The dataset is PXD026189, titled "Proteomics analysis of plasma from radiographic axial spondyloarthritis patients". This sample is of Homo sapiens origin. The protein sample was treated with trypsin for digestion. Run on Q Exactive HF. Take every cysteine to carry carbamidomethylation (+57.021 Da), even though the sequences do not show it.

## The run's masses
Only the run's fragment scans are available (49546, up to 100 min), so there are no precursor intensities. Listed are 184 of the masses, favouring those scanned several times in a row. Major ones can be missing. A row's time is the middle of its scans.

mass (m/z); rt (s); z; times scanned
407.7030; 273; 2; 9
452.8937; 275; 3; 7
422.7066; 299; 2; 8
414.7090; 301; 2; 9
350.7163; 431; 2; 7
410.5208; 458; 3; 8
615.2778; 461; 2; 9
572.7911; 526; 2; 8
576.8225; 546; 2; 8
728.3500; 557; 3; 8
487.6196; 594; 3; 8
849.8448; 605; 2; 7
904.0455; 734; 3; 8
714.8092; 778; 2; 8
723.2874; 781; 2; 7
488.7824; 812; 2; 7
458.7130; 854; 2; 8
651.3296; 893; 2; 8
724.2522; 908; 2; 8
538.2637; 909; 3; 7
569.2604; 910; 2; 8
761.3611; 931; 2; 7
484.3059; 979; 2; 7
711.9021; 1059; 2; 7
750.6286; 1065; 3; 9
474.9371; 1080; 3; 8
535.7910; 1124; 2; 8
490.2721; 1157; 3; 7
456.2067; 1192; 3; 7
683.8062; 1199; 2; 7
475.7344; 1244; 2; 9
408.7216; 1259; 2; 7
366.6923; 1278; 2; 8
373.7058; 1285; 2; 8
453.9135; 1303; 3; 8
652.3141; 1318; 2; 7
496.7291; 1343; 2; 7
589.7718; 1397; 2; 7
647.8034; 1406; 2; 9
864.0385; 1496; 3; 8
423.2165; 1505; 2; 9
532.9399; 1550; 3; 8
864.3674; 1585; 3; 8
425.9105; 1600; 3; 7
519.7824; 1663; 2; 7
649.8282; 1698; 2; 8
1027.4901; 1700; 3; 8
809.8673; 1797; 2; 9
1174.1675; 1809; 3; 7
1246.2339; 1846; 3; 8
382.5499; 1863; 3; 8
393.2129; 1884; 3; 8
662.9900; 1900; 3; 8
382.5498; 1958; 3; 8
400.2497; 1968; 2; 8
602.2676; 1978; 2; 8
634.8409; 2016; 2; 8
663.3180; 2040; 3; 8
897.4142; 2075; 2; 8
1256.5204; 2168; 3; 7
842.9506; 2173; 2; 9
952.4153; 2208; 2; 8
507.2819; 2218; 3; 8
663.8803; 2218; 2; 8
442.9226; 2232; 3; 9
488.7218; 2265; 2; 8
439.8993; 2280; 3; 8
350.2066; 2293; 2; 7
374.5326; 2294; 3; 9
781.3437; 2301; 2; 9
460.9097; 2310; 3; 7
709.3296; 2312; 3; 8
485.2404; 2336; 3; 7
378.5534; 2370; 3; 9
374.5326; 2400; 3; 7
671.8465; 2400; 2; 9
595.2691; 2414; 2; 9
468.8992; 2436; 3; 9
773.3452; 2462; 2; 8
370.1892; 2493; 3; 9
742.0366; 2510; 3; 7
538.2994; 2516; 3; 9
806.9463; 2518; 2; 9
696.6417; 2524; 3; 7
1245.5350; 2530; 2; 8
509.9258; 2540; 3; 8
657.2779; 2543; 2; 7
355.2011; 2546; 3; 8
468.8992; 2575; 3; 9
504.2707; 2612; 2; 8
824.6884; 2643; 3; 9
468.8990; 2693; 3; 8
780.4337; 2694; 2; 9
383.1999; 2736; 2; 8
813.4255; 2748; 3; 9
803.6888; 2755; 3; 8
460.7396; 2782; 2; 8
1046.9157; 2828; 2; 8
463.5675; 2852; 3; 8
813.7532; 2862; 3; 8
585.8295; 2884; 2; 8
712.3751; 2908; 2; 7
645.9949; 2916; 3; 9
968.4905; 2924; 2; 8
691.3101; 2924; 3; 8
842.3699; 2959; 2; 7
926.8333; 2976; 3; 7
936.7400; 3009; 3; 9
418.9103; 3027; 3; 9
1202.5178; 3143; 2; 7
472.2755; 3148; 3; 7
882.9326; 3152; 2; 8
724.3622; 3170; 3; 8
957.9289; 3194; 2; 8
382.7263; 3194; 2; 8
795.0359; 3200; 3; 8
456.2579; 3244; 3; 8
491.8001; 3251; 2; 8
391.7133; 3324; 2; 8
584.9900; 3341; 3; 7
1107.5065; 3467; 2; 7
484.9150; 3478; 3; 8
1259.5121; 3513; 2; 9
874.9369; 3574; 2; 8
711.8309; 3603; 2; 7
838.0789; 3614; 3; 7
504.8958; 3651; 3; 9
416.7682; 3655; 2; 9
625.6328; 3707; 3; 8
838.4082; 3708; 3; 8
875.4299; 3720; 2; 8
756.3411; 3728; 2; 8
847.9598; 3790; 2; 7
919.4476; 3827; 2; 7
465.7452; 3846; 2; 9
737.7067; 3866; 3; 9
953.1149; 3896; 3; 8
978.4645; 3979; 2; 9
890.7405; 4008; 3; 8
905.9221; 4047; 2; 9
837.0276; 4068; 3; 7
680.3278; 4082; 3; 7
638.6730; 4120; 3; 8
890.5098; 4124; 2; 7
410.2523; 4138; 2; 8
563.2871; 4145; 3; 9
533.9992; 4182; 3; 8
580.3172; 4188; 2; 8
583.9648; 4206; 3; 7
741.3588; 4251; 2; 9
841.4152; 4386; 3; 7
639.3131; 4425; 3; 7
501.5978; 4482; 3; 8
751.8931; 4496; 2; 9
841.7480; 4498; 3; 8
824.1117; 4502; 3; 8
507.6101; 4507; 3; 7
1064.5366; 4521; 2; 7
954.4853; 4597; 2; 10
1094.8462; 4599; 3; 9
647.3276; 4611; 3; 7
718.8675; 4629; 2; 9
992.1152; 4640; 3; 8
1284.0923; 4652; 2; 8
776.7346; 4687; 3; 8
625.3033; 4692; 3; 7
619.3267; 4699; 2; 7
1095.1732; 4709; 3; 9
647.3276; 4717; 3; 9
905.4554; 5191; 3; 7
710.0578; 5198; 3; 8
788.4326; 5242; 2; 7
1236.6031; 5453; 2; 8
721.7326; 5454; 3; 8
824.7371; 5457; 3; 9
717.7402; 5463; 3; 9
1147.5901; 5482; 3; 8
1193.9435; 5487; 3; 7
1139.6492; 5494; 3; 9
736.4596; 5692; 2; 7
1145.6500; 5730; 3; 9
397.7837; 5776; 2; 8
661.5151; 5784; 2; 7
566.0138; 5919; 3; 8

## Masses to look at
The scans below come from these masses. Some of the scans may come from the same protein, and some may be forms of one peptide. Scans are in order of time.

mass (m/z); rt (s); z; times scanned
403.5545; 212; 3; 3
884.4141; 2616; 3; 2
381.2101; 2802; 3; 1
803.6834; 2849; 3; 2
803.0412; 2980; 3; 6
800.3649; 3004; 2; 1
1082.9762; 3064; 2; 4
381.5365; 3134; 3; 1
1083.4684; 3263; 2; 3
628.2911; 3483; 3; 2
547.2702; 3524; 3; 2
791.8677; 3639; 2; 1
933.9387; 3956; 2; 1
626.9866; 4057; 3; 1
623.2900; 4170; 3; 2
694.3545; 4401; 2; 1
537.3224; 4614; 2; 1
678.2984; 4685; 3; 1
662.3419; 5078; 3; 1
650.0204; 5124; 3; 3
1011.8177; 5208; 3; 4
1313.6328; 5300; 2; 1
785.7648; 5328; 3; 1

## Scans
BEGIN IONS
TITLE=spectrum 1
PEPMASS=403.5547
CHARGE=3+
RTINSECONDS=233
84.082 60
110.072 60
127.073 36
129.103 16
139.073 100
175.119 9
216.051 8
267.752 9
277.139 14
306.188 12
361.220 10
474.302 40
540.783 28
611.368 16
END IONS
Interpreted peaks:
| m/z | ion |
|---|---|
| 175.119 | y1 +R |
| 361.220 | y3 +VS |
| 474.302 | y4 +L |
| 611.368 | y5 +H |
| 306.188 | y5^2 |
| 540.783 | y10^2 |
| 84.082 | imm. K-17 |
| 110.072 | imm. H |
Match: KGSTSHHLVSR
Match confidence: firm, 99%
Alternatives: none

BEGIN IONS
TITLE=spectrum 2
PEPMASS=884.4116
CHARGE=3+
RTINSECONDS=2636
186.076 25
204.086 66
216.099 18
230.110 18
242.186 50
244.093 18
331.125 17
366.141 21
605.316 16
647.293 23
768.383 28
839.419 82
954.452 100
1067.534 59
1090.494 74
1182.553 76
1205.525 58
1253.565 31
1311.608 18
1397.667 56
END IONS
Interpreted peaks:
| m/z | ion |
|---|---|
| 605.316 | y5 |
| 768.383 | y6 +Y |
| 839.419 | y7 +A |
| 954.452 | y8 +D |
| 1067.534 | y9 +L |
| 1182.553 | y10 +D |
| 1397.667 | y12 +SQ |
| 242.186 | b2 +LK |
| 1090.494 | b9 |
| 1253.565 | b10 +Y |
| 647.293 | y11-17^2 |
| 331.125 | int SQD |
Match: LKTQ[+0.9840]FNNNEYSQDLDAYNTKDK picked at isotope +1
Match confidence: speculative, 10%
Alternatives: LKTQ[+0.9840]FNNNEYSQ[+0.9840]DLDAYNTKDK (speculative, 10%); LKTQFNNN[+0.9840]EYSQ[+0.9840]DLDAYNTKDK (speculative, 10%); LKTQFN[+0.9840]NNEYSQ[+0.9840]DLDAYNTKDK (speculative, 10%)

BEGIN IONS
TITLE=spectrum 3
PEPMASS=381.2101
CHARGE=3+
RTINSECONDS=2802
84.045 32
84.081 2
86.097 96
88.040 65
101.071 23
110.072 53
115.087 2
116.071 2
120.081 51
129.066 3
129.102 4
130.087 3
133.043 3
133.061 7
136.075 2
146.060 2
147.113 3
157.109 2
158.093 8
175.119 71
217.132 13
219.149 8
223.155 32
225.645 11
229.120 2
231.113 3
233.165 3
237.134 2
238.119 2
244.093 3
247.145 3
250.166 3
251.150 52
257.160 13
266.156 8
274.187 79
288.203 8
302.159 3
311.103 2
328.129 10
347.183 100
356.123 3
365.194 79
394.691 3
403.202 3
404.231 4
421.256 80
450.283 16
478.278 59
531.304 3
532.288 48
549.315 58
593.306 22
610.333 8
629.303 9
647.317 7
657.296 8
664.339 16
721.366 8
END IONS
Interpreted peaks:
| m/z | ion |
|---|---|
| 175.119 | y1 +R |
| 274.187 | y2 +V |
| 421.256 | y3 +F |
| 549.315 | y4 +Q |
| 664.339 | y5 +D |
| 251.150 | b2 +HI |
| 365.194 | b3 +N |
| 478.278 | b4 +I |
| 593.306 | b5 +D |
| 721.366 | b6 +Q |
| 157.109 | y1-18 |
| 158.093 | y1-17 |
| 257.160 | y2-17 |
| 404.231 | y3-17 |
| 531.304 | y4-18 |
| 532.288 | y4-17 |
| 647.317 | y5-17 |
| 347.183 | b3-18 |
| 223.155 | a2 |
| 450.283 | a4 |
| 219.149 | int FV-28 |
| 229.120 | int ID |
| 244.093 | int DQ |
| 247.145 | int FV |
| 84.045 | imm. Q-17 |
| 86.097 | imm. L/I |
| 88.040 | imm. D |
| 101.071 | imm. Q |
| 110.072 | imm. H |
| 120.081 | imm. F |
Match: HINIDQFVR
Match confidence: firm, 99%
Alternatives: none

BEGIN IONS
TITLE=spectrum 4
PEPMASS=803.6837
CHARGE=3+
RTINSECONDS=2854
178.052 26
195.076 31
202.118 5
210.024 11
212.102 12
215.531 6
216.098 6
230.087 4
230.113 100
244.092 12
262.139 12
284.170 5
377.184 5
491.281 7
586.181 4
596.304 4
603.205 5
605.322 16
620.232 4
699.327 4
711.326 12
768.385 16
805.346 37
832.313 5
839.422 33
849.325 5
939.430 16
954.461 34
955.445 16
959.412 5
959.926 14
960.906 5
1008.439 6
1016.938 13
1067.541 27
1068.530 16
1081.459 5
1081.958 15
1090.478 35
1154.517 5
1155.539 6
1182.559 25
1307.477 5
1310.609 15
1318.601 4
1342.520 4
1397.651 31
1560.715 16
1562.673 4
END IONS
Interpreted peaks:
| m/z | ion |
|---|---|
| 262.139 | y2 +DK |
| 491.281 | y4 +TK |
| 605.322 | y5 +N |
| 768.385 | y6 +Y |
| 839.422 | y7 +A |
| 954.461 | y8 +D |
| 1067.541 | y9 +L |
| 1182.559 | y10 +D |
| 1310.609 | y11 +Q |
| 1397.651 | y12 +S |
| 699.327 | y12^2 |
| 1560.715 | y13 +Y |
| 959.412 | y16^2 +NNE |
| 1016.938 | y17^2 +N[+0.9840] |
| 1090.478 | y18^2 +F |
| 1154.517 | y19^2 +Q |
| 230.113 | b2 +TQ |
| 377.184 | b3 +F |
| 849.325 | b7 |
| 1342.520 | b11 |
| 1008.439 | y17-17^2 |
| 1081.459 | y18-18^2 |
| 1081.958 | y18-17^2 |
| 212.102 | b2-18 |
| 832.313 | b7-17 |
| 202.118 | a2 |
| 216.098 | int SQ |
| 244.092 | int NE |
Match: TQFN[+0.9840]NNEYSQDLDAYNTKDK
Match confidence: tentative, 45%
Alternatives: TQFNN[+0.9840]NEYSQDLDAYNTKDK (tentative, 40%); TQFNNN[+0.9840]EYSQDLDAYNTKDK (speculative, 15%)

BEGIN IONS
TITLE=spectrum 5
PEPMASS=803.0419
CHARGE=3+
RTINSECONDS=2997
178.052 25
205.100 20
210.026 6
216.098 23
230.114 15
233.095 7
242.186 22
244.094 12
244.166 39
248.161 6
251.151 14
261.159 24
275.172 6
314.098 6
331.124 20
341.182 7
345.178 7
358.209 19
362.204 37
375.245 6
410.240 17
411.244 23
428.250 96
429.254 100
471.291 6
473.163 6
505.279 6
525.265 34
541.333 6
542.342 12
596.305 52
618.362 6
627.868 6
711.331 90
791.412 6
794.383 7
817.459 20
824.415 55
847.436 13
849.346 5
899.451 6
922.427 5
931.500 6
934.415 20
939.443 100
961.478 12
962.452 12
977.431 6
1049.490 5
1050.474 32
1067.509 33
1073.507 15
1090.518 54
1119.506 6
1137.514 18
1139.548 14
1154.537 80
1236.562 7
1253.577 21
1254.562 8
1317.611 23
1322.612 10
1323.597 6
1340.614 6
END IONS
Interpreted peaks:
| m/z | ion |
|---|---|
| 248.161 | y2 +TK |
| 362.204 | y3 +N |
| 525.265 | y4 +Y |
| 596.305 | y5 +A |
| 711.331 | y6 +D |
| 824.415 | y7 +L |
| 939.443 | y8 +D |
| 1067.509 | y9 +Q |
| 1154.537 | y10 +S |
| 1317.611 | y11 +Y |
| 242.186 | b2 +LK |
| 471.291 | b4 +TQ |
| 618.362 | b5 +F |
| 847.436 | b7 +NN[+0.9840] |
| 961.478 | b8 +N |
| 1090.518 | b9 +E |
| 1253.577 | b10 +Y |
| 1340.614 | b11 +S |
| 345.178 | y3-17 |
| 922.427 | y8-17 |
| 1049.490 | y9-18 |
| 1050.474 | y9-17 |
| 1137.514 | y10-17 |
| 1236.562 | b10-17 |
| 1322.612 | b11-18 |
| 1323.597 | b11-17 |
| 216.098 | int SQ |
| 230.114 | int TQ |
| 244.094 | int NE |
| 331.124 | int SQD |
| 358.209 | int KTQ |
| 473.163 | int NN[+0.9840]NE |
| 505.279 | int KTQF |
Match: LKTQFNN[+0.9840]NEYSQDLDAYNTK
Match confidence: tentative, 60%
Alternatives: LKTQFN[+0.9840]NNEYSQDLDAYNTK (speculative, 35%)

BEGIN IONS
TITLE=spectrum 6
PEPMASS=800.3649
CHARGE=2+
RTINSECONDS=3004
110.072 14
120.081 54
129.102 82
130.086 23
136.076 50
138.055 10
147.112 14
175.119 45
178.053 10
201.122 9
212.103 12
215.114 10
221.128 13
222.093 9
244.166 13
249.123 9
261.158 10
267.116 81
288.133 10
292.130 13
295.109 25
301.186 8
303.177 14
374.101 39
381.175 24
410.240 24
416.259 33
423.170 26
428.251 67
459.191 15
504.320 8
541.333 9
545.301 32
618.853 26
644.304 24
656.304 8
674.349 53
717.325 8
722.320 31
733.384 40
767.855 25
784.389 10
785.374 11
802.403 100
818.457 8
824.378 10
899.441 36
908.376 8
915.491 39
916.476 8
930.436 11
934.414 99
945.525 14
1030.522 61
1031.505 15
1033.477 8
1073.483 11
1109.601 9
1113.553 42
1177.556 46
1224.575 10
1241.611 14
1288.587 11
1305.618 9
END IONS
Interpreted peaks:
| m/z | ion |
|---|---|
| 175.119 | y1 +R |
| 303.177 | y2 +Q |
| 416.259 | y3 +L |
| 545.301 | y4 +E |
| 674.349 | y5 +Q[+0.9840] |
| 802.403 | y6 +Q |
| 915.491 | y7 +I |
| 1030.522 | y8 +D |
| 1177.556 | y9 +M[+15.9949] |
| 1305.618 | y10 +Q |
| 295.109 | b2 +MY |
| 423.170 | b3 +Q |
| 784.389 | y6-18 |
| 785.374 | y6-17 |
| 1113.553 | y9-64 |
| 1241.611 | y10-64 |
| 1288.587 | y10-17 |
| 644.304 | y10-18^2 |
| 908.376 | b7-18 |
| 267.116 | a2 |
| 292.130 | int YQ |
| 136.076 | imm. Y |
Match: MYQM[+15.9949]DIQQ[+0.9840]ELQR
Match confidence: firm, 98%
Alternatives: none

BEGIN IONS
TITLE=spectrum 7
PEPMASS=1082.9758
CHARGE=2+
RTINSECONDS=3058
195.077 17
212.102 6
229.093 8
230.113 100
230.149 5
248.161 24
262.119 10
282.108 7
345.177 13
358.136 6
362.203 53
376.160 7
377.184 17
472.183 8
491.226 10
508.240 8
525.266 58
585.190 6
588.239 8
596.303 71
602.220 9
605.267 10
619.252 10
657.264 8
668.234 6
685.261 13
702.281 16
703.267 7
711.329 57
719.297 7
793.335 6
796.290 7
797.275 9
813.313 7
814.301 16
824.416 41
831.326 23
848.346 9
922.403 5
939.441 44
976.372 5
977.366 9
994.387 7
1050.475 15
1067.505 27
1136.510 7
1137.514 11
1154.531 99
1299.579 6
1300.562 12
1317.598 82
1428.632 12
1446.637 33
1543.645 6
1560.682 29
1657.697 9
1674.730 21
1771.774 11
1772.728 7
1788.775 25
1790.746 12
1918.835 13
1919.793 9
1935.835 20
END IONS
Interpreted peaks:
| m/z | ion |
|---|---|
| 248.161 | y2 +TK |
| 362.203 | y3 +N |
| 525.266 | y4 +Y |
| 596.303 | y5 +A |
| 711.329 | y6 +D |
| 824.416 | y7 +L |
| 939.441 | y8 +D |
| 1067.505 | y9 +Q |
| 1154.531 | y10 +S |
| 1317.598 | y11 +Y |
| 1446.637 | y12 +E |
| 1560.682 | y13 +N |
| 1674.730 | y14 +N |
| 1788.775 | y15 +N |
| 1935.835 | y16 +F |
| 230.113 | b2 +TQ |
| 377.184 | b3 +F |
| 491.226 | b4 +N |
| 605.267 | b5 +N |
| 848.346 | b7 +NE |
| 230.149 | y2-18 |
| 345.177 | y3-17 |
| 508.240 | y4-17 |
| 1050.475 | y9-17 |
| 1136.510 | y10-18 |
| 1137.514 | y10-17 |
| 1299.579 | y11-18 |
| 1300.562 | y11-17 |
| 1428.632 | y12-18 |
| 1543.645 | y13-17 |
| 1657.697 | y14-17 |
| 212.102 | b2-18 |
| 588.239 | b5-17 |
| 702.281 | b6-17 |
| 831.326 | b7-17 |
| 994.387 | b8-17 |
| 229.093 | int NN |
| 262.119 | int FN |
| 358.136 | int NNE |
| 376.160 | int FNN |
Match: TQFNNNEYSQDLDAYNTK
Match confidence: firm, 99%
Alternatives: none

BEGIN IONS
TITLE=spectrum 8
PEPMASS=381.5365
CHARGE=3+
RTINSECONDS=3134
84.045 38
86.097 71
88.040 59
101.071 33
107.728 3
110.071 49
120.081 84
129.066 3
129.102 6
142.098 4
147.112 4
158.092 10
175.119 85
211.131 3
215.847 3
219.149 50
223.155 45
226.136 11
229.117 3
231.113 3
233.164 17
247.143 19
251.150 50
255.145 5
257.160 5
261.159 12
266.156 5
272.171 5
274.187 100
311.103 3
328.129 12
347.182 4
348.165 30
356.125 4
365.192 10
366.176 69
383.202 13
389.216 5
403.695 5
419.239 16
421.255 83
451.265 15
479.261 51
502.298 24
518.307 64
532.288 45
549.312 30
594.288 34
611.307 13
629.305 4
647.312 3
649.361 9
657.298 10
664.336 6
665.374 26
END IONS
Against scan 3, this peptide measures about 0.98 Da heavier. Recurring here: that scan's b2, y1, y2, y3, y4 and y5. Shifted by that mass: that scan's b3 to 366.176, b4 to 479.261, b5 to 594.288.
Interpreted peaks:
| m/z | ion |
|---|---|
| 175.119 | y1 +R |
| 274.187 | y2 +V |
| 421.255 | y3 +F |
| 211.131 | y3^2 |
| 549.312 | y4 +Q |
| 664.336 | y5 +D |
| 389.216 | y6^2 +I |
| 251.150 | b2 +HI |
| 366.176 | b3 +N[+0.9840] |
| 479.261 | b4 +I |
| 594.288 | b5 +D |
| 158.092 | y1-17 |
| 257.160 | y2-17 |
| 532.288 | y4-17 |
| 647.312 | y5-17 |
| 348.165 | b3-18 |
| 223.155 | a2 |
| 451.265 | a4 |
| 219.149 | int FV-28 |
| 229.117 | int IN[+0.9840] |
| 247.143 | int FV |
| 84.045 | imm. Q-17 |
| 86.097 | imm. L/I |
| 88.040 | imm. D |
| 101.071 | imm. Q |
| 110.071 | imm. H |
| 120.081 | imm. F |
Match: HIN[+0.9840]IDQFVR
Match confidence: firm, 98%
Alternatives: none

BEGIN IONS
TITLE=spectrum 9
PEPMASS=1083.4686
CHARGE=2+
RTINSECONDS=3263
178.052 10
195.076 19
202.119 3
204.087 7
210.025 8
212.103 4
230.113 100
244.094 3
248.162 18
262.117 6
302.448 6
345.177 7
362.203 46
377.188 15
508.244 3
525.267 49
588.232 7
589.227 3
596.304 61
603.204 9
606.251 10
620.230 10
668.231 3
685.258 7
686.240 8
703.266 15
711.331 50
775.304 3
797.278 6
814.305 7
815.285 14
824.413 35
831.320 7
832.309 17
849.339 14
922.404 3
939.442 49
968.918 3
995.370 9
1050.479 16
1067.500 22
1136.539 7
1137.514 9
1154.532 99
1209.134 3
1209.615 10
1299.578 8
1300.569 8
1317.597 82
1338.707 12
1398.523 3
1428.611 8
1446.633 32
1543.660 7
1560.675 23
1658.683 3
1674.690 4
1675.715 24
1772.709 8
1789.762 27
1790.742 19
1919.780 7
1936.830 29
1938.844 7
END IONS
Compared with scan 7, the neutral mass is about 0.99 Da heavier. Shared peaks include scan 7's y6, y7, y8, y9, y10, y11, y12 and y13. Shifted by that mass: scan 7's b5 to 606.251, b7 to 849.339, y14 to 1675.715, y15 to 1789.762, y16 to 1936.830.
Interpreted peaks:
| m/z | ion |
|---|---|
| 248.162 | y2 +TK |
| 362.203 | y3 +N |
| 525.267 | y4 +Y |
| 596.304 | y5 +A |
| 711.331 | y6 +D |
| 824.413 | y7 +L |
| 939.442 | y8 +D |
| 1067.500 | y9 +Q |
| 1154.532 | y10 +S |
| 1317.597 | y11 +Y |
| 1446.633 | y12 +E |
| 1560.675 | y13 +N |
| 1675.715 | y14 +N[+0.9840] |
| 1789.762 | y15 +N |
| 1936.830 | y16 +F |
| 968.918 | y16^2 |
| 230.113 | b2 +TQ |
| 606.251 | b5 +FNN[+0.9840] |
| 849.339 | b7 +NE |
| 345.177 | y3-17 |
| 508.244 | y4-17 |
| 922.404 | y8-17 |
| 1050.479 | y9-17 |
| 1137.514 | y10-17 |
| 1299.578 | y11-18 |
| 1300.569 | y11-17 |
| 1428.611 | y12-18 |
| 1543.660 | y13-17 |
| 1658.683 | y14-17 |
| 1772.709 | y15-17 |
| 1919.780 | y16-17 |
| 212.103 | b2-18 |
| 589.227 | b5-17 |
| 703.266 | b6-17 |
| 831.320 | b7-18 |
| 832.309 | b7-17 |
| 995.370 | b8-17 |
| 202.119 | a2 |
| 244.094 | int NE |
| 262.117 | int FN |
Match: TQFNN[+0.9840]NEYSQDLDAYNTK
Match confidence: firm, 98%
Alternatives: none

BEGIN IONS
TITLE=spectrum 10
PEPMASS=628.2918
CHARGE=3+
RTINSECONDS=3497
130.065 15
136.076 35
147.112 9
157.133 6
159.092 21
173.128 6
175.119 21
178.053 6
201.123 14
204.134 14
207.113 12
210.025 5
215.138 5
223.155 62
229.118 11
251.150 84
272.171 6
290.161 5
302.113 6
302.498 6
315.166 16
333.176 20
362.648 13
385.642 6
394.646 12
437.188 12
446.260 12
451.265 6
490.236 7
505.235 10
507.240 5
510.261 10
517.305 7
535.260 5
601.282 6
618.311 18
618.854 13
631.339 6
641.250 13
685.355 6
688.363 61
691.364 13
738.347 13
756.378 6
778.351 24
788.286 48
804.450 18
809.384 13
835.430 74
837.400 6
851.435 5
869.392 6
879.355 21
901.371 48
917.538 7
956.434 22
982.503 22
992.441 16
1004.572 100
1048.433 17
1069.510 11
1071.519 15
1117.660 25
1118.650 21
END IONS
Interpreted peaks:
| m/z | ion |
|---|---|
| 147.112 | y1 +K |
| 204.134 | y2 +G |
| 333.176 | y3 +E |
| 446.260 | y4 +I |
| 631.339 | y6 +NA |
| 688.363 | y7 +G |
| 835.430 | y8 +F |
| 982.503 | y9 +F |
| 641.250 | b6 |
| 788.286 | b7 +M[+15.9949] |
| 394.646 | b7^2 |
| 901.371 | b8 +L |
| 1048.433 | b9 +F |
| 315.166 | y3-18 |
| 385.642 | b7-18^2 |
Match: TEHGSEM[+15.9949]LFFGNAIEGK
Match confidence: firm, 99%
Alternatives: none

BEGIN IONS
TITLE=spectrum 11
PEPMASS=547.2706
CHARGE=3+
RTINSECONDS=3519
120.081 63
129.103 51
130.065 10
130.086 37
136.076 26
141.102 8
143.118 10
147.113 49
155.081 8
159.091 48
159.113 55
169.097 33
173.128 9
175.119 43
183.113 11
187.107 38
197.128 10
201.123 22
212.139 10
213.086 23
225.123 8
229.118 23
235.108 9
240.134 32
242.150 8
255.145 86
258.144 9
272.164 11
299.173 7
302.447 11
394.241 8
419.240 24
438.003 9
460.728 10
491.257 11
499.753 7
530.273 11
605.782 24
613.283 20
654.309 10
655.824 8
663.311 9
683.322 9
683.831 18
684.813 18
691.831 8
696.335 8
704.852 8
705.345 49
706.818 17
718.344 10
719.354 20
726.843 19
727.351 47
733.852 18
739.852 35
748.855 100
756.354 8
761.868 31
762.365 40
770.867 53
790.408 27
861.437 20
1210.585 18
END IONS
Interpreted peaks:
| m/z | ion |
|---|---|
| 147.113 | y1 +K |
| 491.257 | y4 +GTW |
| 691.831 | y12^2 |
| 727.351 | y13^2 +A |
| 770.867 | y14^2 +S |
| 187.107 | b2 +VS |
| 258.144 | b3 +A |
| 129.103 | y1-18 |
| 130.086 | y1-17 |
| 683.322 | y12-17^2 |
| 718.344 | y13-18^2 |
| 761.868 | y14-18^2 |
| 169.097 | b2-18 |
| 240.134 | b3-18 |
| 159.113 | a2 |
| 159.091 | imm. W |
| 762.365 | y14-18^2 M+1 |
Match: VSALLTPAEQTGTWK + a calcium ion in place of two protons (+37.947 Da) (site open)
Match confidence: tentative, 40%
Alternatives: none

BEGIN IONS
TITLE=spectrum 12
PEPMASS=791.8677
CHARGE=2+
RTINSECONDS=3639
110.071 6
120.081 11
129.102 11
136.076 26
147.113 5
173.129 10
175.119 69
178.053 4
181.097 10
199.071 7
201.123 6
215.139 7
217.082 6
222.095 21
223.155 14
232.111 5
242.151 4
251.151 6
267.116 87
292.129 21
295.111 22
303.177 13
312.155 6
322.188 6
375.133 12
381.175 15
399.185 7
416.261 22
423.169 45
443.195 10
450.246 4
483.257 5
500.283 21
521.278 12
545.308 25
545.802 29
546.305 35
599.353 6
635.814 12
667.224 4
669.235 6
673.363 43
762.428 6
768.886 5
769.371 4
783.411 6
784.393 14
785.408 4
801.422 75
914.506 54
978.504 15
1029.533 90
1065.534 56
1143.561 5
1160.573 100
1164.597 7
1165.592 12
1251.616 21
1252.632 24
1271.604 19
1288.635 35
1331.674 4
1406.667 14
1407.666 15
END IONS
Relative to scan 6, this peptide measures about 16.99 Da lighter. The peaks in common include that scan's b2, b3, y1, y2, y3 and y4. Shifted by that mass: that scan's y9 to 1160.573, y10 to 1288.635.
Interpreted peaks:
| m/z | ion |
|---|---|
| 175.119 | y1 +R |
| 303.177 | y2 +Q |
| 416.261 | y3 +L |
| 545.308 | y4 +E |
| 673.363 | y5 +Q |
| 801.422 | y6 +Q |
| 914.506 | y7 +I |
| 1029.533 | y8 +D |
| 1160.573 | y9 +M |
| 1288.635 | y10 +Q |
| 295.111 | b2 +MY |
| 423.169 | b3 +Q |
| 669.235 | b5 +MD |
| 783.411 | y6-18 |
| 784.393 | y6-17 |
| 1271.604 | y10-17 |
| 635.814 | y10-18^2 |
| 267.116 | a2 |
| 242.151 | int IQ |
| 292.129 | int YQ |
| 375.133 | int QMD |
| 136.076 | imm. Y |
Match: MYQMDIQQELQR
Match confidence: firm, 99%
Alternatives: none

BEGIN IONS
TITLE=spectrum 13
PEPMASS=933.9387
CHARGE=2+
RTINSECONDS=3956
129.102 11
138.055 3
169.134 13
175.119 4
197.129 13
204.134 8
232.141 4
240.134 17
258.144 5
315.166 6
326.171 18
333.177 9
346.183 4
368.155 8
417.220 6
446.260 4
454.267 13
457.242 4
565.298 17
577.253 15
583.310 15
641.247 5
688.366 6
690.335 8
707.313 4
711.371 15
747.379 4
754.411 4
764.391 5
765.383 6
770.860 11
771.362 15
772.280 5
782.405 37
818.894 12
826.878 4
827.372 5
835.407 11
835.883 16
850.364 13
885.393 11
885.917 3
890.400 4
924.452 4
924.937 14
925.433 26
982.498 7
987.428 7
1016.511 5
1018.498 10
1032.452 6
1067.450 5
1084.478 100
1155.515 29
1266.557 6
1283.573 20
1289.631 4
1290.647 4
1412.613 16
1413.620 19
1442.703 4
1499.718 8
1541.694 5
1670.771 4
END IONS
Relative to scan 10, this peptide measures about 15.99 Da lighter. Shared peaks include scan 10's b6, y2, y3, y4, y7 and y9. Shifted by that mass: scan 10's b7 to 772.280, b8 to 885.393, b9 to 1032.452.
Interpreted peaks:
| m/z | ion |
|---|---|
| 204.134 | y2 +GK |
| 333.177 | y3 +E |
| 446.260 | y4 +I |
| 688.366 | y7 +GNA |
| 982.498 | y9 +FF |
| 1442.703 | y13 |
| 1499.718 | y14 +G |
| 818.894 | y15^2 +H |
| 368.155 | b3 +TEH |
| 641.247 | b6 +GSE |
| 772.280 | b7 +M |
| 885.393 | b8 +L |
| 1032.452 | b9 +F |
| 129.102 | y1-18 |
| 315.166 | y3-18 |
| 924.937 | parent-18^2 |
| 925.433 | parent-17^2 |
Match: TEHGSEMLFFGNAIEGK
Match confidence: firm, 99%
Alternatives: none

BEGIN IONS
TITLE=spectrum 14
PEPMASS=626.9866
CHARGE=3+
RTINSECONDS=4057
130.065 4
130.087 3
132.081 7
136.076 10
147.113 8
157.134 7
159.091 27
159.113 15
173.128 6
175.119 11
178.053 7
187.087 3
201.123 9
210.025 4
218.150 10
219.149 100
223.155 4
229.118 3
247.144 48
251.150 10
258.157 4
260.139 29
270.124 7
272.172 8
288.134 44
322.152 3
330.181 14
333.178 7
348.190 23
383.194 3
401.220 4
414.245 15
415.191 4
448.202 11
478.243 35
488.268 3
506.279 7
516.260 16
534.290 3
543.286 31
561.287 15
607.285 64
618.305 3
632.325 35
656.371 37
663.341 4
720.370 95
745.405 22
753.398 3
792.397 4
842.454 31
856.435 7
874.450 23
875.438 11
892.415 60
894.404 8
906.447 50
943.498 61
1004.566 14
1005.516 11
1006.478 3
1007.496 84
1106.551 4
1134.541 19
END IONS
Interpreted peaks:
| m/z | ion |
|---|---|
| 147.113 | y1 +K |
| 218.150 | y2 +A |
| 333.178 | y3 +D |
| 448.202 | y4 +D |
| 561.287 | y5 +L |
| 632.325 | y6 +A |
| 745.405 | y7 +I |
| 874.450 | y8 +Q[+0.9840] |
| 663.341 | b5 |
| 892.415 | b7 +ND |
| 1134.541 | b9 +IQ[+0.9840] |
| 130.087 | y1-17 |
| 201.123 | y2-17 |
| 856.435 | y8-18 |
| 1106.551 | a9 |
| 136.076 | imm. Y |
Match: YRITENDIQ[+0.9840]IALDDAK
Match confidence: good, 90%
Alternatives: none

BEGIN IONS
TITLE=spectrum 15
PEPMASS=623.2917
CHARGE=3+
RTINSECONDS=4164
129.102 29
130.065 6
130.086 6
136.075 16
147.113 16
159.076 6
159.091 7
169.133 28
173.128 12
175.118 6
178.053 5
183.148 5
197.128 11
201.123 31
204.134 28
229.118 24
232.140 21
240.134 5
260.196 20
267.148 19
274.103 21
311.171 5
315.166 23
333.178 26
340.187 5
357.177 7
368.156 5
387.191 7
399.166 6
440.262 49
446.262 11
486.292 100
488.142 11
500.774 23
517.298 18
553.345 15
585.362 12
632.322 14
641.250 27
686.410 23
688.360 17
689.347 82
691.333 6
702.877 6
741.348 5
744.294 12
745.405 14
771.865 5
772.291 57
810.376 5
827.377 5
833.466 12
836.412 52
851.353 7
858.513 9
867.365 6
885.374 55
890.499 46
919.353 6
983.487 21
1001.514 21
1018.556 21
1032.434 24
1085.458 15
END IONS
Against scan 13, this peptide measures about 0.99 Da heavier. Recurring here: scan 13's b3, b6, b7, b8, b9, y2, y3 and y4. Shifted by that mass: that scan's y7 to 689.347, y9 to 983.487.
Interpreted peaks:
| m/z | ion |
|---|---|
| 147.113 | y1 +K |
| 204.134 | y2 +G |
| 333.178 | y3 +E |
| 446.262 | y4 +I |
| 517.298 | y5 +A |
| 632.322 | y6 +N[+0.9840] |
| 689.347 | y7 +G |
| 836.412 | y8 +F |
| 983.487 | y9 +F |
| 368.156 | b3 +TEH |
| 641.250 | b6 +GSE |
| 772.291 | b7 +M |
| 885.374 | b8 +L |
| 1032.434 | b9 +F |
| 129.102 | y1-18 |
| 130.086 | y1-17 |
| 315.166 | y3-18 |
| 810.376 | y15-18^2 |
| 867.365 | b8-18 |
| 744.294 | a7 |
| 274.103 | int GSE |
| 357.177 | int GN[+0.9840]AI |
Match: TEHGSEMLFFGN[+0.9840]AIEGK
Match confidence: firm, 99%
Alternatives: none

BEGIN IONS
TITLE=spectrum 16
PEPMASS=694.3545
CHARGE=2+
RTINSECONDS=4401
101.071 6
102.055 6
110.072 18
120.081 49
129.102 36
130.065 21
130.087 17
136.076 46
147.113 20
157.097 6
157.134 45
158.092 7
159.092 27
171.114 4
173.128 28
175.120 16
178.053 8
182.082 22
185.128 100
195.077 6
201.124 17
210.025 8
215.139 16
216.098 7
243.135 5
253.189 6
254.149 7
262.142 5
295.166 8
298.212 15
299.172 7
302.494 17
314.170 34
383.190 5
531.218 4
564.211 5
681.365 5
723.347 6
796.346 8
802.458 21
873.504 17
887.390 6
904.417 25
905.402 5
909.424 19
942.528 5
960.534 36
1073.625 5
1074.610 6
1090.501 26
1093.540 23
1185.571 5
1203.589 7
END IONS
Interpreted peaks:
| m/z | ion |
|---|---|
| 182.082 | y1 +Y |
| 295.166 | y2 +L |
| 904.417 | y8 |
| 1090.501 | y9 +W |
| 1203.589 | y10 +L |
| 185.128 | b2 +LA |
| 298.212 | b3 +L |
| 1093.540 | b10 |
| 887.390 | y8-17 |
| 1185.571 | y10-18 |
| 157.134 | a2 |
| 299.172 | int GQL |
| 101.071 | imm. Q |
| 102.055 | imm. E |
| 110.072 | imm. H |
| 136.076 | imm. Y |
| 159.092 | imm. W |
Match: LALWGEHTGQLY
Match confidence: fair, 80%
Alternatives: none

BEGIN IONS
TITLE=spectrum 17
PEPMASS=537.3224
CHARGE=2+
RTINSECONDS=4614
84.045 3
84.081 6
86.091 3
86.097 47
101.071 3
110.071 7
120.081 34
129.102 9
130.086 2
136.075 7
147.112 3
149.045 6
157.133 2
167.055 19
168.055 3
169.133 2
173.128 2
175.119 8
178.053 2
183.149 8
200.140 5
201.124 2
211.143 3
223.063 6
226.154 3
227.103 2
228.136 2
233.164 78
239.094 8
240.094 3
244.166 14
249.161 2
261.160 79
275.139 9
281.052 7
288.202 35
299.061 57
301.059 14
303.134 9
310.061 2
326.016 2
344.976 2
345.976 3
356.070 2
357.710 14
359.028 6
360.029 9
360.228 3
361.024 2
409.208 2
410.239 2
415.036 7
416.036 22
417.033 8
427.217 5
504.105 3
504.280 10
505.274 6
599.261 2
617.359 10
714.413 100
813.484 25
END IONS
Interpreted peaks:
| m/z | ion |
|---|---|
| 175.119 | y1 +R |
| 288.202 | y2 +L |
| 504.280 | y4 +TD |
| 617.359 | y5 +L |
| 714.413 | y6 +P |
| 357.710 | y6^2 |
| 813.484 | y7 +V |
| 261.160 | b2 +FI |
| 360.228 | b3 +V |
| 233.164 | a2 |
| 183.149 | int PL-28 |
| 211.143 | int PL |
| 427.217 | int PLTD |
| 86.097 | imm. L/I |
| 120.081 | imm. F |
Match: FIVPLTDLR
Match confidence: firm, 99%
Alternatives: none

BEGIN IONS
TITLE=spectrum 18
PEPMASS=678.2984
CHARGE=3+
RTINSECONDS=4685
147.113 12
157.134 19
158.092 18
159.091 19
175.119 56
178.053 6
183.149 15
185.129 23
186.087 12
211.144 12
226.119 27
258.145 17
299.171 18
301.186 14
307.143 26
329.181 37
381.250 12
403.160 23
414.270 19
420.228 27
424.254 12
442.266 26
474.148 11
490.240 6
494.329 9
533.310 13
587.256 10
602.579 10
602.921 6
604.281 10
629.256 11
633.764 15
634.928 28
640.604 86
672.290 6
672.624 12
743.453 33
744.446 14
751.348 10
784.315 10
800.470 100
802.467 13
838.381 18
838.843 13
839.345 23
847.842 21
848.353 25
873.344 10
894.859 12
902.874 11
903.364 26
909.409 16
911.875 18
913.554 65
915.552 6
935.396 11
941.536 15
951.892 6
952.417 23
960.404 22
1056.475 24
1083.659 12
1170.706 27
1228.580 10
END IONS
Interpreted peaks:
| m/z | ion |
|---|---|
| 175.119 | y1 +R |
| 490.240 | y3 +WE |
| 604.281 | y4 +N |
| 751.348 | y5 +F |
| 838.381 | y6 +S |
| 952.417 | y7 +N |
| 1228.580 | y9 +YL |
| 847.842 | y13^2 |
| 911.875 | y14^2 +Q |
| 960.404 | y15^2 +P |
| 640.604 | y15^3 |
| 211.144 | b2 +LP |
| 158.092 | y1-17 |
| 587.256 | y4-17 |
| 935.396 | y7-17 |
| 838.843 | y13-18^2 |
| 839.345 | y13-17^2 |
| 902.874 | y14-18^2 |
| 903.364 | y14-17^2 |
| 951.892 | y15-17^2 |
| 183.149 | a2 |
| 672.290 | parent-18^3 |
| 672.624 | parent-17^3 |
| 159.091 | imm. W |
Match: LPQQANDYLNSFNWER + a calcium ion in place of two protons (+37.947 Da) (site open)
Match confidence: good, 90%
Alternatives: none

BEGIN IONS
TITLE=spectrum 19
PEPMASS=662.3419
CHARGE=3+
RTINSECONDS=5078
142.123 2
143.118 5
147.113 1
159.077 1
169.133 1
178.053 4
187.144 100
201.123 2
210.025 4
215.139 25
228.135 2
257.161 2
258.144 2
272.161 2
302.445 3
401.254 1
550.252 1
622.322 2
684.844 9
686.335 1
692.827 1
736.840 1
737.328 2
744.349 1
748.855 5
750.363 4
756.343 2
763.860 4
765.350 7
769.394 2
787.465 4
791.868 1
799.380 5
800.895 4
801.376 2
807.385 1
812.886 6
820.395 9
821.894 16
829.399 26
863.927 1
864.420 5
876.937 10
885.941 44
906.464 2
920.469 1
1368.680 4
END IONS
Interpreted peaks:
| m/z | ion |
|---|---|
| 147.113 | y1 +K |
| 787.465 | y7 |
| 1368.680 | y12 |
| 684.844 | y12^2 |
| 750.363 | y13^2 +M |
| 800.895 | y14^2 +T |
| 829.399 | y15^2 +G |
| 885.941 | y16^2 +L |
| 215.139 | b2 +TI |
| 257.161 | y2-18 |
| 258.144 | y2-17 |
| 820.395 | y15-18^2 |
| 876.937 | y16-18^2 |
| 187.144 | a2 |
| 159.077 | int GT |
| 201.123 | int SL |
| 272.161 | int LGT |
Match: TILGTMPAFEVSLQALQK, carrying a calcium ion in place of two protons (+37.947 Da) at an undetermined site
Match confidence: tentative, 40%
Alternatives: none

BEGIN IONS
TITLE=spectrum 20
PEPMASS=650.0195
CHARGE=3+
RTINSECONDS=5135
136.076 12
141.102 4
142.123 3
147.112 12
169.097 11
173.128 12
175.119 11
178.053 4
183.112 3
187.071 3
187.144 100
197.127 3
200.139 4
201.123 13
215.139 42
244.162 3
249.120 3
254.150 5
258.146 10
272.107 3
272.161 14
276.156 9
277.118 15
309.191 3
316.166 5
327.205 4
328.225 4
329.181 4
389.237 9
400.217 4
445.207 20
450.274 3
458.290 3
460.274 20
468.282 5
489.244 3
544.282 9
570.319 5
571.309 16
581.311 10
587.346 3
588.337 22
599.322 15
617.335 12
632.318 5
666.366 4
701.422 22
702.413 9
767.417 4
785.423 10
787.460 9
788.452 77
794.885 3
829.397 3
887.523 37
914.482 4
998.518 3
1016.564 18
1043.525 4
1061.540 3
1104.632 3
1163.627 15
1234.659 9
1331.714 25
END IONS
Interpreted peaks:
| m/z | ion |
|---|---|
| 147.112 | y1 +K |
| 276.156 | y2 +Q[+0.9840] |
| 389.237 | y3 +L |
| 460.274 | y4 +A |
| 588.337 | y5 +Q |
| 701.422 | y6 +L |
| 788.452 | y7 +S |
| 887.523 | y8 +V |
| 1016.564 | y9 +E |
| 1163.627 | y10 +F |
| 1234.659 | y11 +A |
| 1331.714 | y12 +P |
| 666.366 | y12^2 |
| 215.139 | b2 +TI |
| 328.225 | b3 +L |
| 617.335 | b6 +GTM |
| 785.423 | b8 +PA |
| 1061.540 | b10 +FE |
| 258.146 | y2-18 |
| 571.309 | y5-17 |
| 197.127 | b2-18 |
| 468.282 | b5-18 |
| 599.322 | b6-18 |
| 767.417 | b8-18 |
| 914.482 | b9-18 |
| 1043.525 | b10-18 |
| 187.144 | a2 |
| 141.102 | int PA-28 |
| 169.097 | int PA |
| 173.128 | int SL-28 |
| 183.112 | int SL-18 |
| 201.123 | int SL |
| 254.150 | int LGT-18 |
| 272.161 | int LGT |
| 277.118 | int FE |
| 316.166 | int PAF |
| 329.181 | int SLQ |
| 400.217 | int SLQA |
| 445.207 | int PAFE |
Match: TILGTMPAFEVSLQALQ[+0.9840]K
Match confidence: firm, 99%
Alternatives: none

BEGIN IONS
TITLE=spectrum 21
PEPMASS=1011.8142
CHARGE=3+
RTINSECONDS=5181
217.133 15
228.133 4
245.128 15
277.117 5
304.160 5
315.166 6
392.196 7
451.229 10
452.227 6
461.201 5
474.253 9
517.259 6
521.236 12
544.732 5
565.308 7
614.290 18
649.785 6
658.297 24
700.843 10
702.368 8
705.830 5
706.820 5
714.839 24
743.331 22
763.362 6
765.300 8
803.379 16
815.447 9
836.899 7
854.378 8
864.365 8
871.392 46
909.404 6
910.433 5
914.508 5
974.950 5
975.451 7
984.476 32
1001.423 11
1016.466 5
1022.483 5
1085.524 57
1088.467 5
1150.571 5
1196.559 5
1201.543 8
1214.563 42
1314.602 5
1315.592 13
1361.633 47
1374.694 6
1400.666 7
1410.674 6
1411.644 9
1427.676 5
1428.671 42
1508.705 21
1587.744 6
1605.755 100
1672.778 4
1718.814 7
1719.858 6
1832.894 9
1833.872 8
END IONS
Interpreted peaks:
| m/z | ion |
|---|---|
| 304.160 | y2 +ER |
| 451.229 | y3 +F |
| 614.290 | y4 +Y |
| 743.331 | y5 +E |
| 871.392 | y6 +Q |
| 984.476 | y7 +L |
| 1085.524 | y8 +T |
| 1214.563 | y9 +E |
| 1361.633 | y10 +F |
| 1508.705 | y11 +F |
| 1605.755 | y12 +P |
| 803.379 | y12^2 |
| 1832.894 | y14 +NL |
| 521.236 | b4 |
| 765.300 | b6 +Q[+0.9840]D |
| 864.365 | b7 +V |
| 1001.423 | b8 +H |
| 1088.467 | b9 +S |
| 544.732 | b9^2 |
| 1201.543 | b10 +I |
| 1315.592 | b11 +N |
| 658.297 | b11^2 |
| 1428.671 | b12 +L |
| 714.839 | b12^2 |
| 763.362 | b13^2 +P |
| 1672.778 | b14 +F |
| 836.899 | b14^2 |
| 910.433 | b15^2 +F |
| 974.950 | b16^2 +E |
| 1196.559 | y9-18 |
| 1587.744 | y12-18 |
| 649.785 | b11-17^2 |
| 1410.674 | b12-18 |
| 1411.644 | b12-17 |
| 705.830 | b12-18^2 |
| 1016.466 | b17-18^2 |
| 217.133 | int PF-28 |
| 228.133 | int IN |
| 245.128 | int PF |
| 277.117 | int FE |
| 315.166 | int SIN |
| 392.196 | int PFF |
| 452.227 | int HSIN |
| 975.451 | b16^2 M+1 |
Match: YDKNQ[+0.9840]DVHSINLPFFETLQEYFER
Match confidence: good, 85%
Alternatives: YDKN[+0.9840]QDVHSINLPFFETLQEYFER (speculative, 10%)

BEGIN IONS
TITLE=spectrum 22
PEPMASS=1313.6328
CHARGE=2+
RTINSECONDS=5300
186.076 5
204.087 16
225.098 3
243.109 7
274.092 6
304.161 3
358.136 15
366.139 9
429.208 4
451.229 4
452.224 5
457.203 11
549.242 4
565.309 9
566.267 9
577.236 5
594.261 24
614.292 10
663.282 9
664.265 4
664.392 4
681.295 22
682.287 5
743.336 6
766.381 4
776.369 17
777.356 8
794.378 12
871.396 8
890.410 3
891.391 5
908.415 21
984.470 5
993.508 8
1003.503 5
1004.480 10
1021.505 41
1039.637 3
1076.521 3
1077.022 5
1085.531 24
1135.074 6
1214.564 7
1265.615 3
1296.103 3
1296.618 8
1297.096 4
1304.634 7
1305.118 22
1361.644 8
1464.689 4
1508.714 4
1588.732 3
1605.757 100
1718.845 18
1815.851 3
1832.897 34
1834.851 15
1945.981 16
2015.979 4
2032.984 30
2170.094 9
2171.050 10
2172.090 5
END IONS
Relative to scan 21, the neutral mass is about 407.17 Da lighter. The peaks in common include that scan's y6, y7, y8, y9, y10, y11, y12 and y14. Shifted by that mass: scan 21's b6 to 358.136 (b3 here), b7 to 457.203 (b4 here), b8 to 594.261 (b5 here), b9 to 681.295 (b6 here), b10 to 794.378 (b7 here).
Interpreted peaks:
| m/z | ion |
|---|---|
| 304.161 | y2 +ER |
| 451.229 | y3 +F |
| 614.292 | y4 +Y |
| 743.336 | y5 +E |
| 871.396 | y6 +Q |
| 984.470 | y7 +L |
| 1085.531 | y8 +T |
| 1214.564 | y9 +E |
| 1361.644 | y10 +F |
| 1508.714 | y11 +F |
| 1605.757 | y12 +P |
| 1718.845 | y13 +L |
| 1832.897 | y14 +N |
| 1945.981 | y15 +I |
| 2032.984 | y16 +S |
| 1135.074 | y18^2 +VH |
| 243.109 | b2 +NQ |
| 358.136 | b3 +D |
| 457.203 | b4 +V |
| 594.261 | b5 +H |
| 681.295 | b6 +S |
| 794.378 | b7 +I |
| 908.415 | b8 +N |
| 1021.505 | b9 +L |
| 1265.615 | b11 +PF |
| 1588.732 | y12-17 |
| 1815.851 | y14-17 |
| 2015.979 | y16-17 |
| 1076.521 | y17-18^2 |
| 1077.022 | y17-17^2 |
| 225.098 | b2-18 |
| 577.236 | b5-17 |
| 663.282 | b6-18 |
| 664.265 | b6-17 |
| 776.369 | b7-18 |
| 777.356 | b7-17 |
| 890.410 | b8-18 |
| 891.391 | b8-17 |
| 1003.503 | b9-18 |
| 1004.480 | b9-17 |
| 429.208 | a4 |
| 566.267 | a5 |
| 766.381 | a7 |
| 993.508 | a9 |
| 1304.634 | parent-18^2 |
| 1305.118 | parent-17^2 |
| 452.224 | int HSIN |
Match: NQDVHSINLPFFETLQEYFER
Match confidence: firm, 99%
Alternatives: none

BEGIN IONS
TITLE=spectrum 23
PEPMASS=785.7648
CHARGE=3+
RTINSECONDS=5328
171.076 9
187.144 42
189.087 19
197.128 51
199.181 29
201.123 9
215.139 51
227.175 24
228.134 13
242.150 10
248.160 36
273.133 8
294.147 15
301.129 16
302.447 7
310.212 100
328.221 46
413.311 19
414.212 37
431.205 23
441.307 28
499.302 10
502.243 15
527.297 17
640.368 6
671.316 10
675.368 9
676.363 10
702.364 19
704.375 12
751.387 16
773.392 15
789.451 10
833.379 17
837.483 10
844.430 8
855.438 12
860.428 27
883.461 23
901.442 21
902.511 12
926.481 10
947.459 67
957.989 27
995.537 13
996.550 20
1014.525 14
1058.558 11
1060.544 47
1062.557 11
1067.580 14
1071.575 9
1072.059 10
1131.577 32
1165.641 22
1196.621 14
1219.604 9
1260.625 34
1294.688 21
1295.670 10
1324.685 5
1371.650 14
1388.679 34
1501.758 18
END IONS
Interpreted peaks:
| m/z | ion |
|---|---|
| 294.147 | y2 +M[+15.9949]K |
| 431.205 | y3 +H |
| 502.243 | y4 +A |
| 702.364 | y6 +SL |
| 773.392 | y7 +A |
| 860.428 | y8 +S |
| 947.459 | y9 +S |
| 1060.544 | y10 +L |
| 1131.577 | y11 +A |
| 1260.625 | y12 +E |
| 1388.679 | y13 +Q |
| 1501.758 | y14 +L |
| 751.387 | y14^2 |
| 844.430 | y15^2 +W |
| 901.442 | y16^2 +N |
| 957.989 | y17^2 +I |
| 1014.525 | y18^2 +I |
| 215.139 | b2 +IT |
| 328.221 | b3 +L |
| 441.307 | b4 +I |
| 883.461 | y9-64 |
| 996.550 | y10-64 |
| 1067.580 | y11-64 |
| 1196.621 | y12-64 |
| 1324.685 | y13-64 |
| 1371.650 | y13-17 |
| 1062.557 | y19-17^2 |
| 197.128 | b2-18 |
| 310.212 | b3-18 |
| 837.483 | b7-17 |
| 187.144 | a2 |
| 413.311 | a4 |
| 199.181 | int LI-28 |
| 201.123 | int LS |
| 227.175 | int LI |
| 228.134 | int IN |
| 242.150 | int LQ |
| 273.133 | int NW-28 |
| 301.129 | int NW |
| 414.212 | int INW |
| 527.297 | int IINW |
Match: ITLIINWLQEALSSASLAHM[+15.9949]K
Match confidence: firm, 99%
Alternatives: none

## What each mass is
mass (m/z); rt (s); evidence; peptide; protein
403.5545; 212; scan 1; KGSTSHHLVSR; APOB
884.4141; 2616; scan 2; LKTQ[+0.9840]FNNNEYSQDLDAYNTKDK picked at isotope +1 (only a guess); APOB, if the peptide is right
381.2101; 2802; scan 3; HINIDQFVR; APOB
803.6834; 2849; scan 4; TQFN[+0.9840]NNEYSQDLDAYNTKDK (site uncertain); APOB
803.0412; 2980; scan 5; LKTQFNN[+0.9840]NEYSQDLDAYNTK (site uncertain); APOB
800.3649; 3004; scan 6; MYQM[+15.9949]DIQQ[+0.9840]ELQR; APOB
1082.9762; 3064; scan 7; TQFNNNEYSQDLDAYNTK; APOB
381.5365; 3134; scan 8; HIN[+0.9840]IDQFVR; APOB
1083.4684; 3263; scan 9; TQFNN[+0.9840]NEYSQDLDAYNTK; APOB
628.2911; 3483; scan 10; TEHGSEM[+15.9949]LFFGNAIEGK; APOB
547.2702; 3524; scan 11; VSALLTPAEQTGTWK plus a calcium ion in place of two protons (+37.947 Da), site not determined (only a guess); APOB, if the peptide is right
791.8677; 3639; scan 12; MYQMDIQQELQR; APOB
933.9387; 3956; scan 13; TEHGSEMLFFGNAIEGK; APOB
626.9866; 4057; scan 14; YRITENDIQ[+0.9840]IALDDAK; APOB
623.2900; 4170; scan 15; TEHGSEMLFFGN[+0.9840]AIEGK; APOB
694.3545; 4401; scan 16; LALWGEHTGQLY (uncertain); APOB, if the peptide is right
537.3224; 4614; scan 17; FIVPLTDLR; APOB
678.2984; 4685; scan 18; LPQQANDYLNSFNWER plus a calcium ion in place of two protons (+37.947 Da), site not determined; APOB
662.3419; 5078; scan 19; TILGTMPAFEVSLQALQK with a calcium ion in place of two protons (+37.947 Da) (unlocalised) (only a guess); APOB, if the peptide is right
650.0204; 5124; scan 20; TILGTMPAFEVSLQALQ[+0.9840]K; APOB
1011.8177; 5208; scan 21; YDKNQ[+0.9840]DVHSINLPFFETLQEYFER (site uncertain); APOB
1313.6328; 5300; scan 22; NQDVHSINLPFFETLQEYFER; APOB
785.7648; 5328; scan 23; ITLIINWLQEALSSASLAHM[+15.9949]K; APOB

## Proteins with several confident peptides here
- Scans 1, 3, 4, 5, 6, 7, 8, 9, 10, 12, 13, 14, 15, 17, 18, 20, 21, 22 and 23: 14 peptides of Apolipoprotein B-100 (APOB, P04114). These scans cover residues 1947-1957, 1983-2004, 2060-2083, 2101-2109, 2118-2133, 2149-2164, 2489-2509, 2523-2534, 2592-2609, 2617-2625 and 2837-2853 of its 4563 residues. Scans 2, 11, 16 and 19 may belong here too.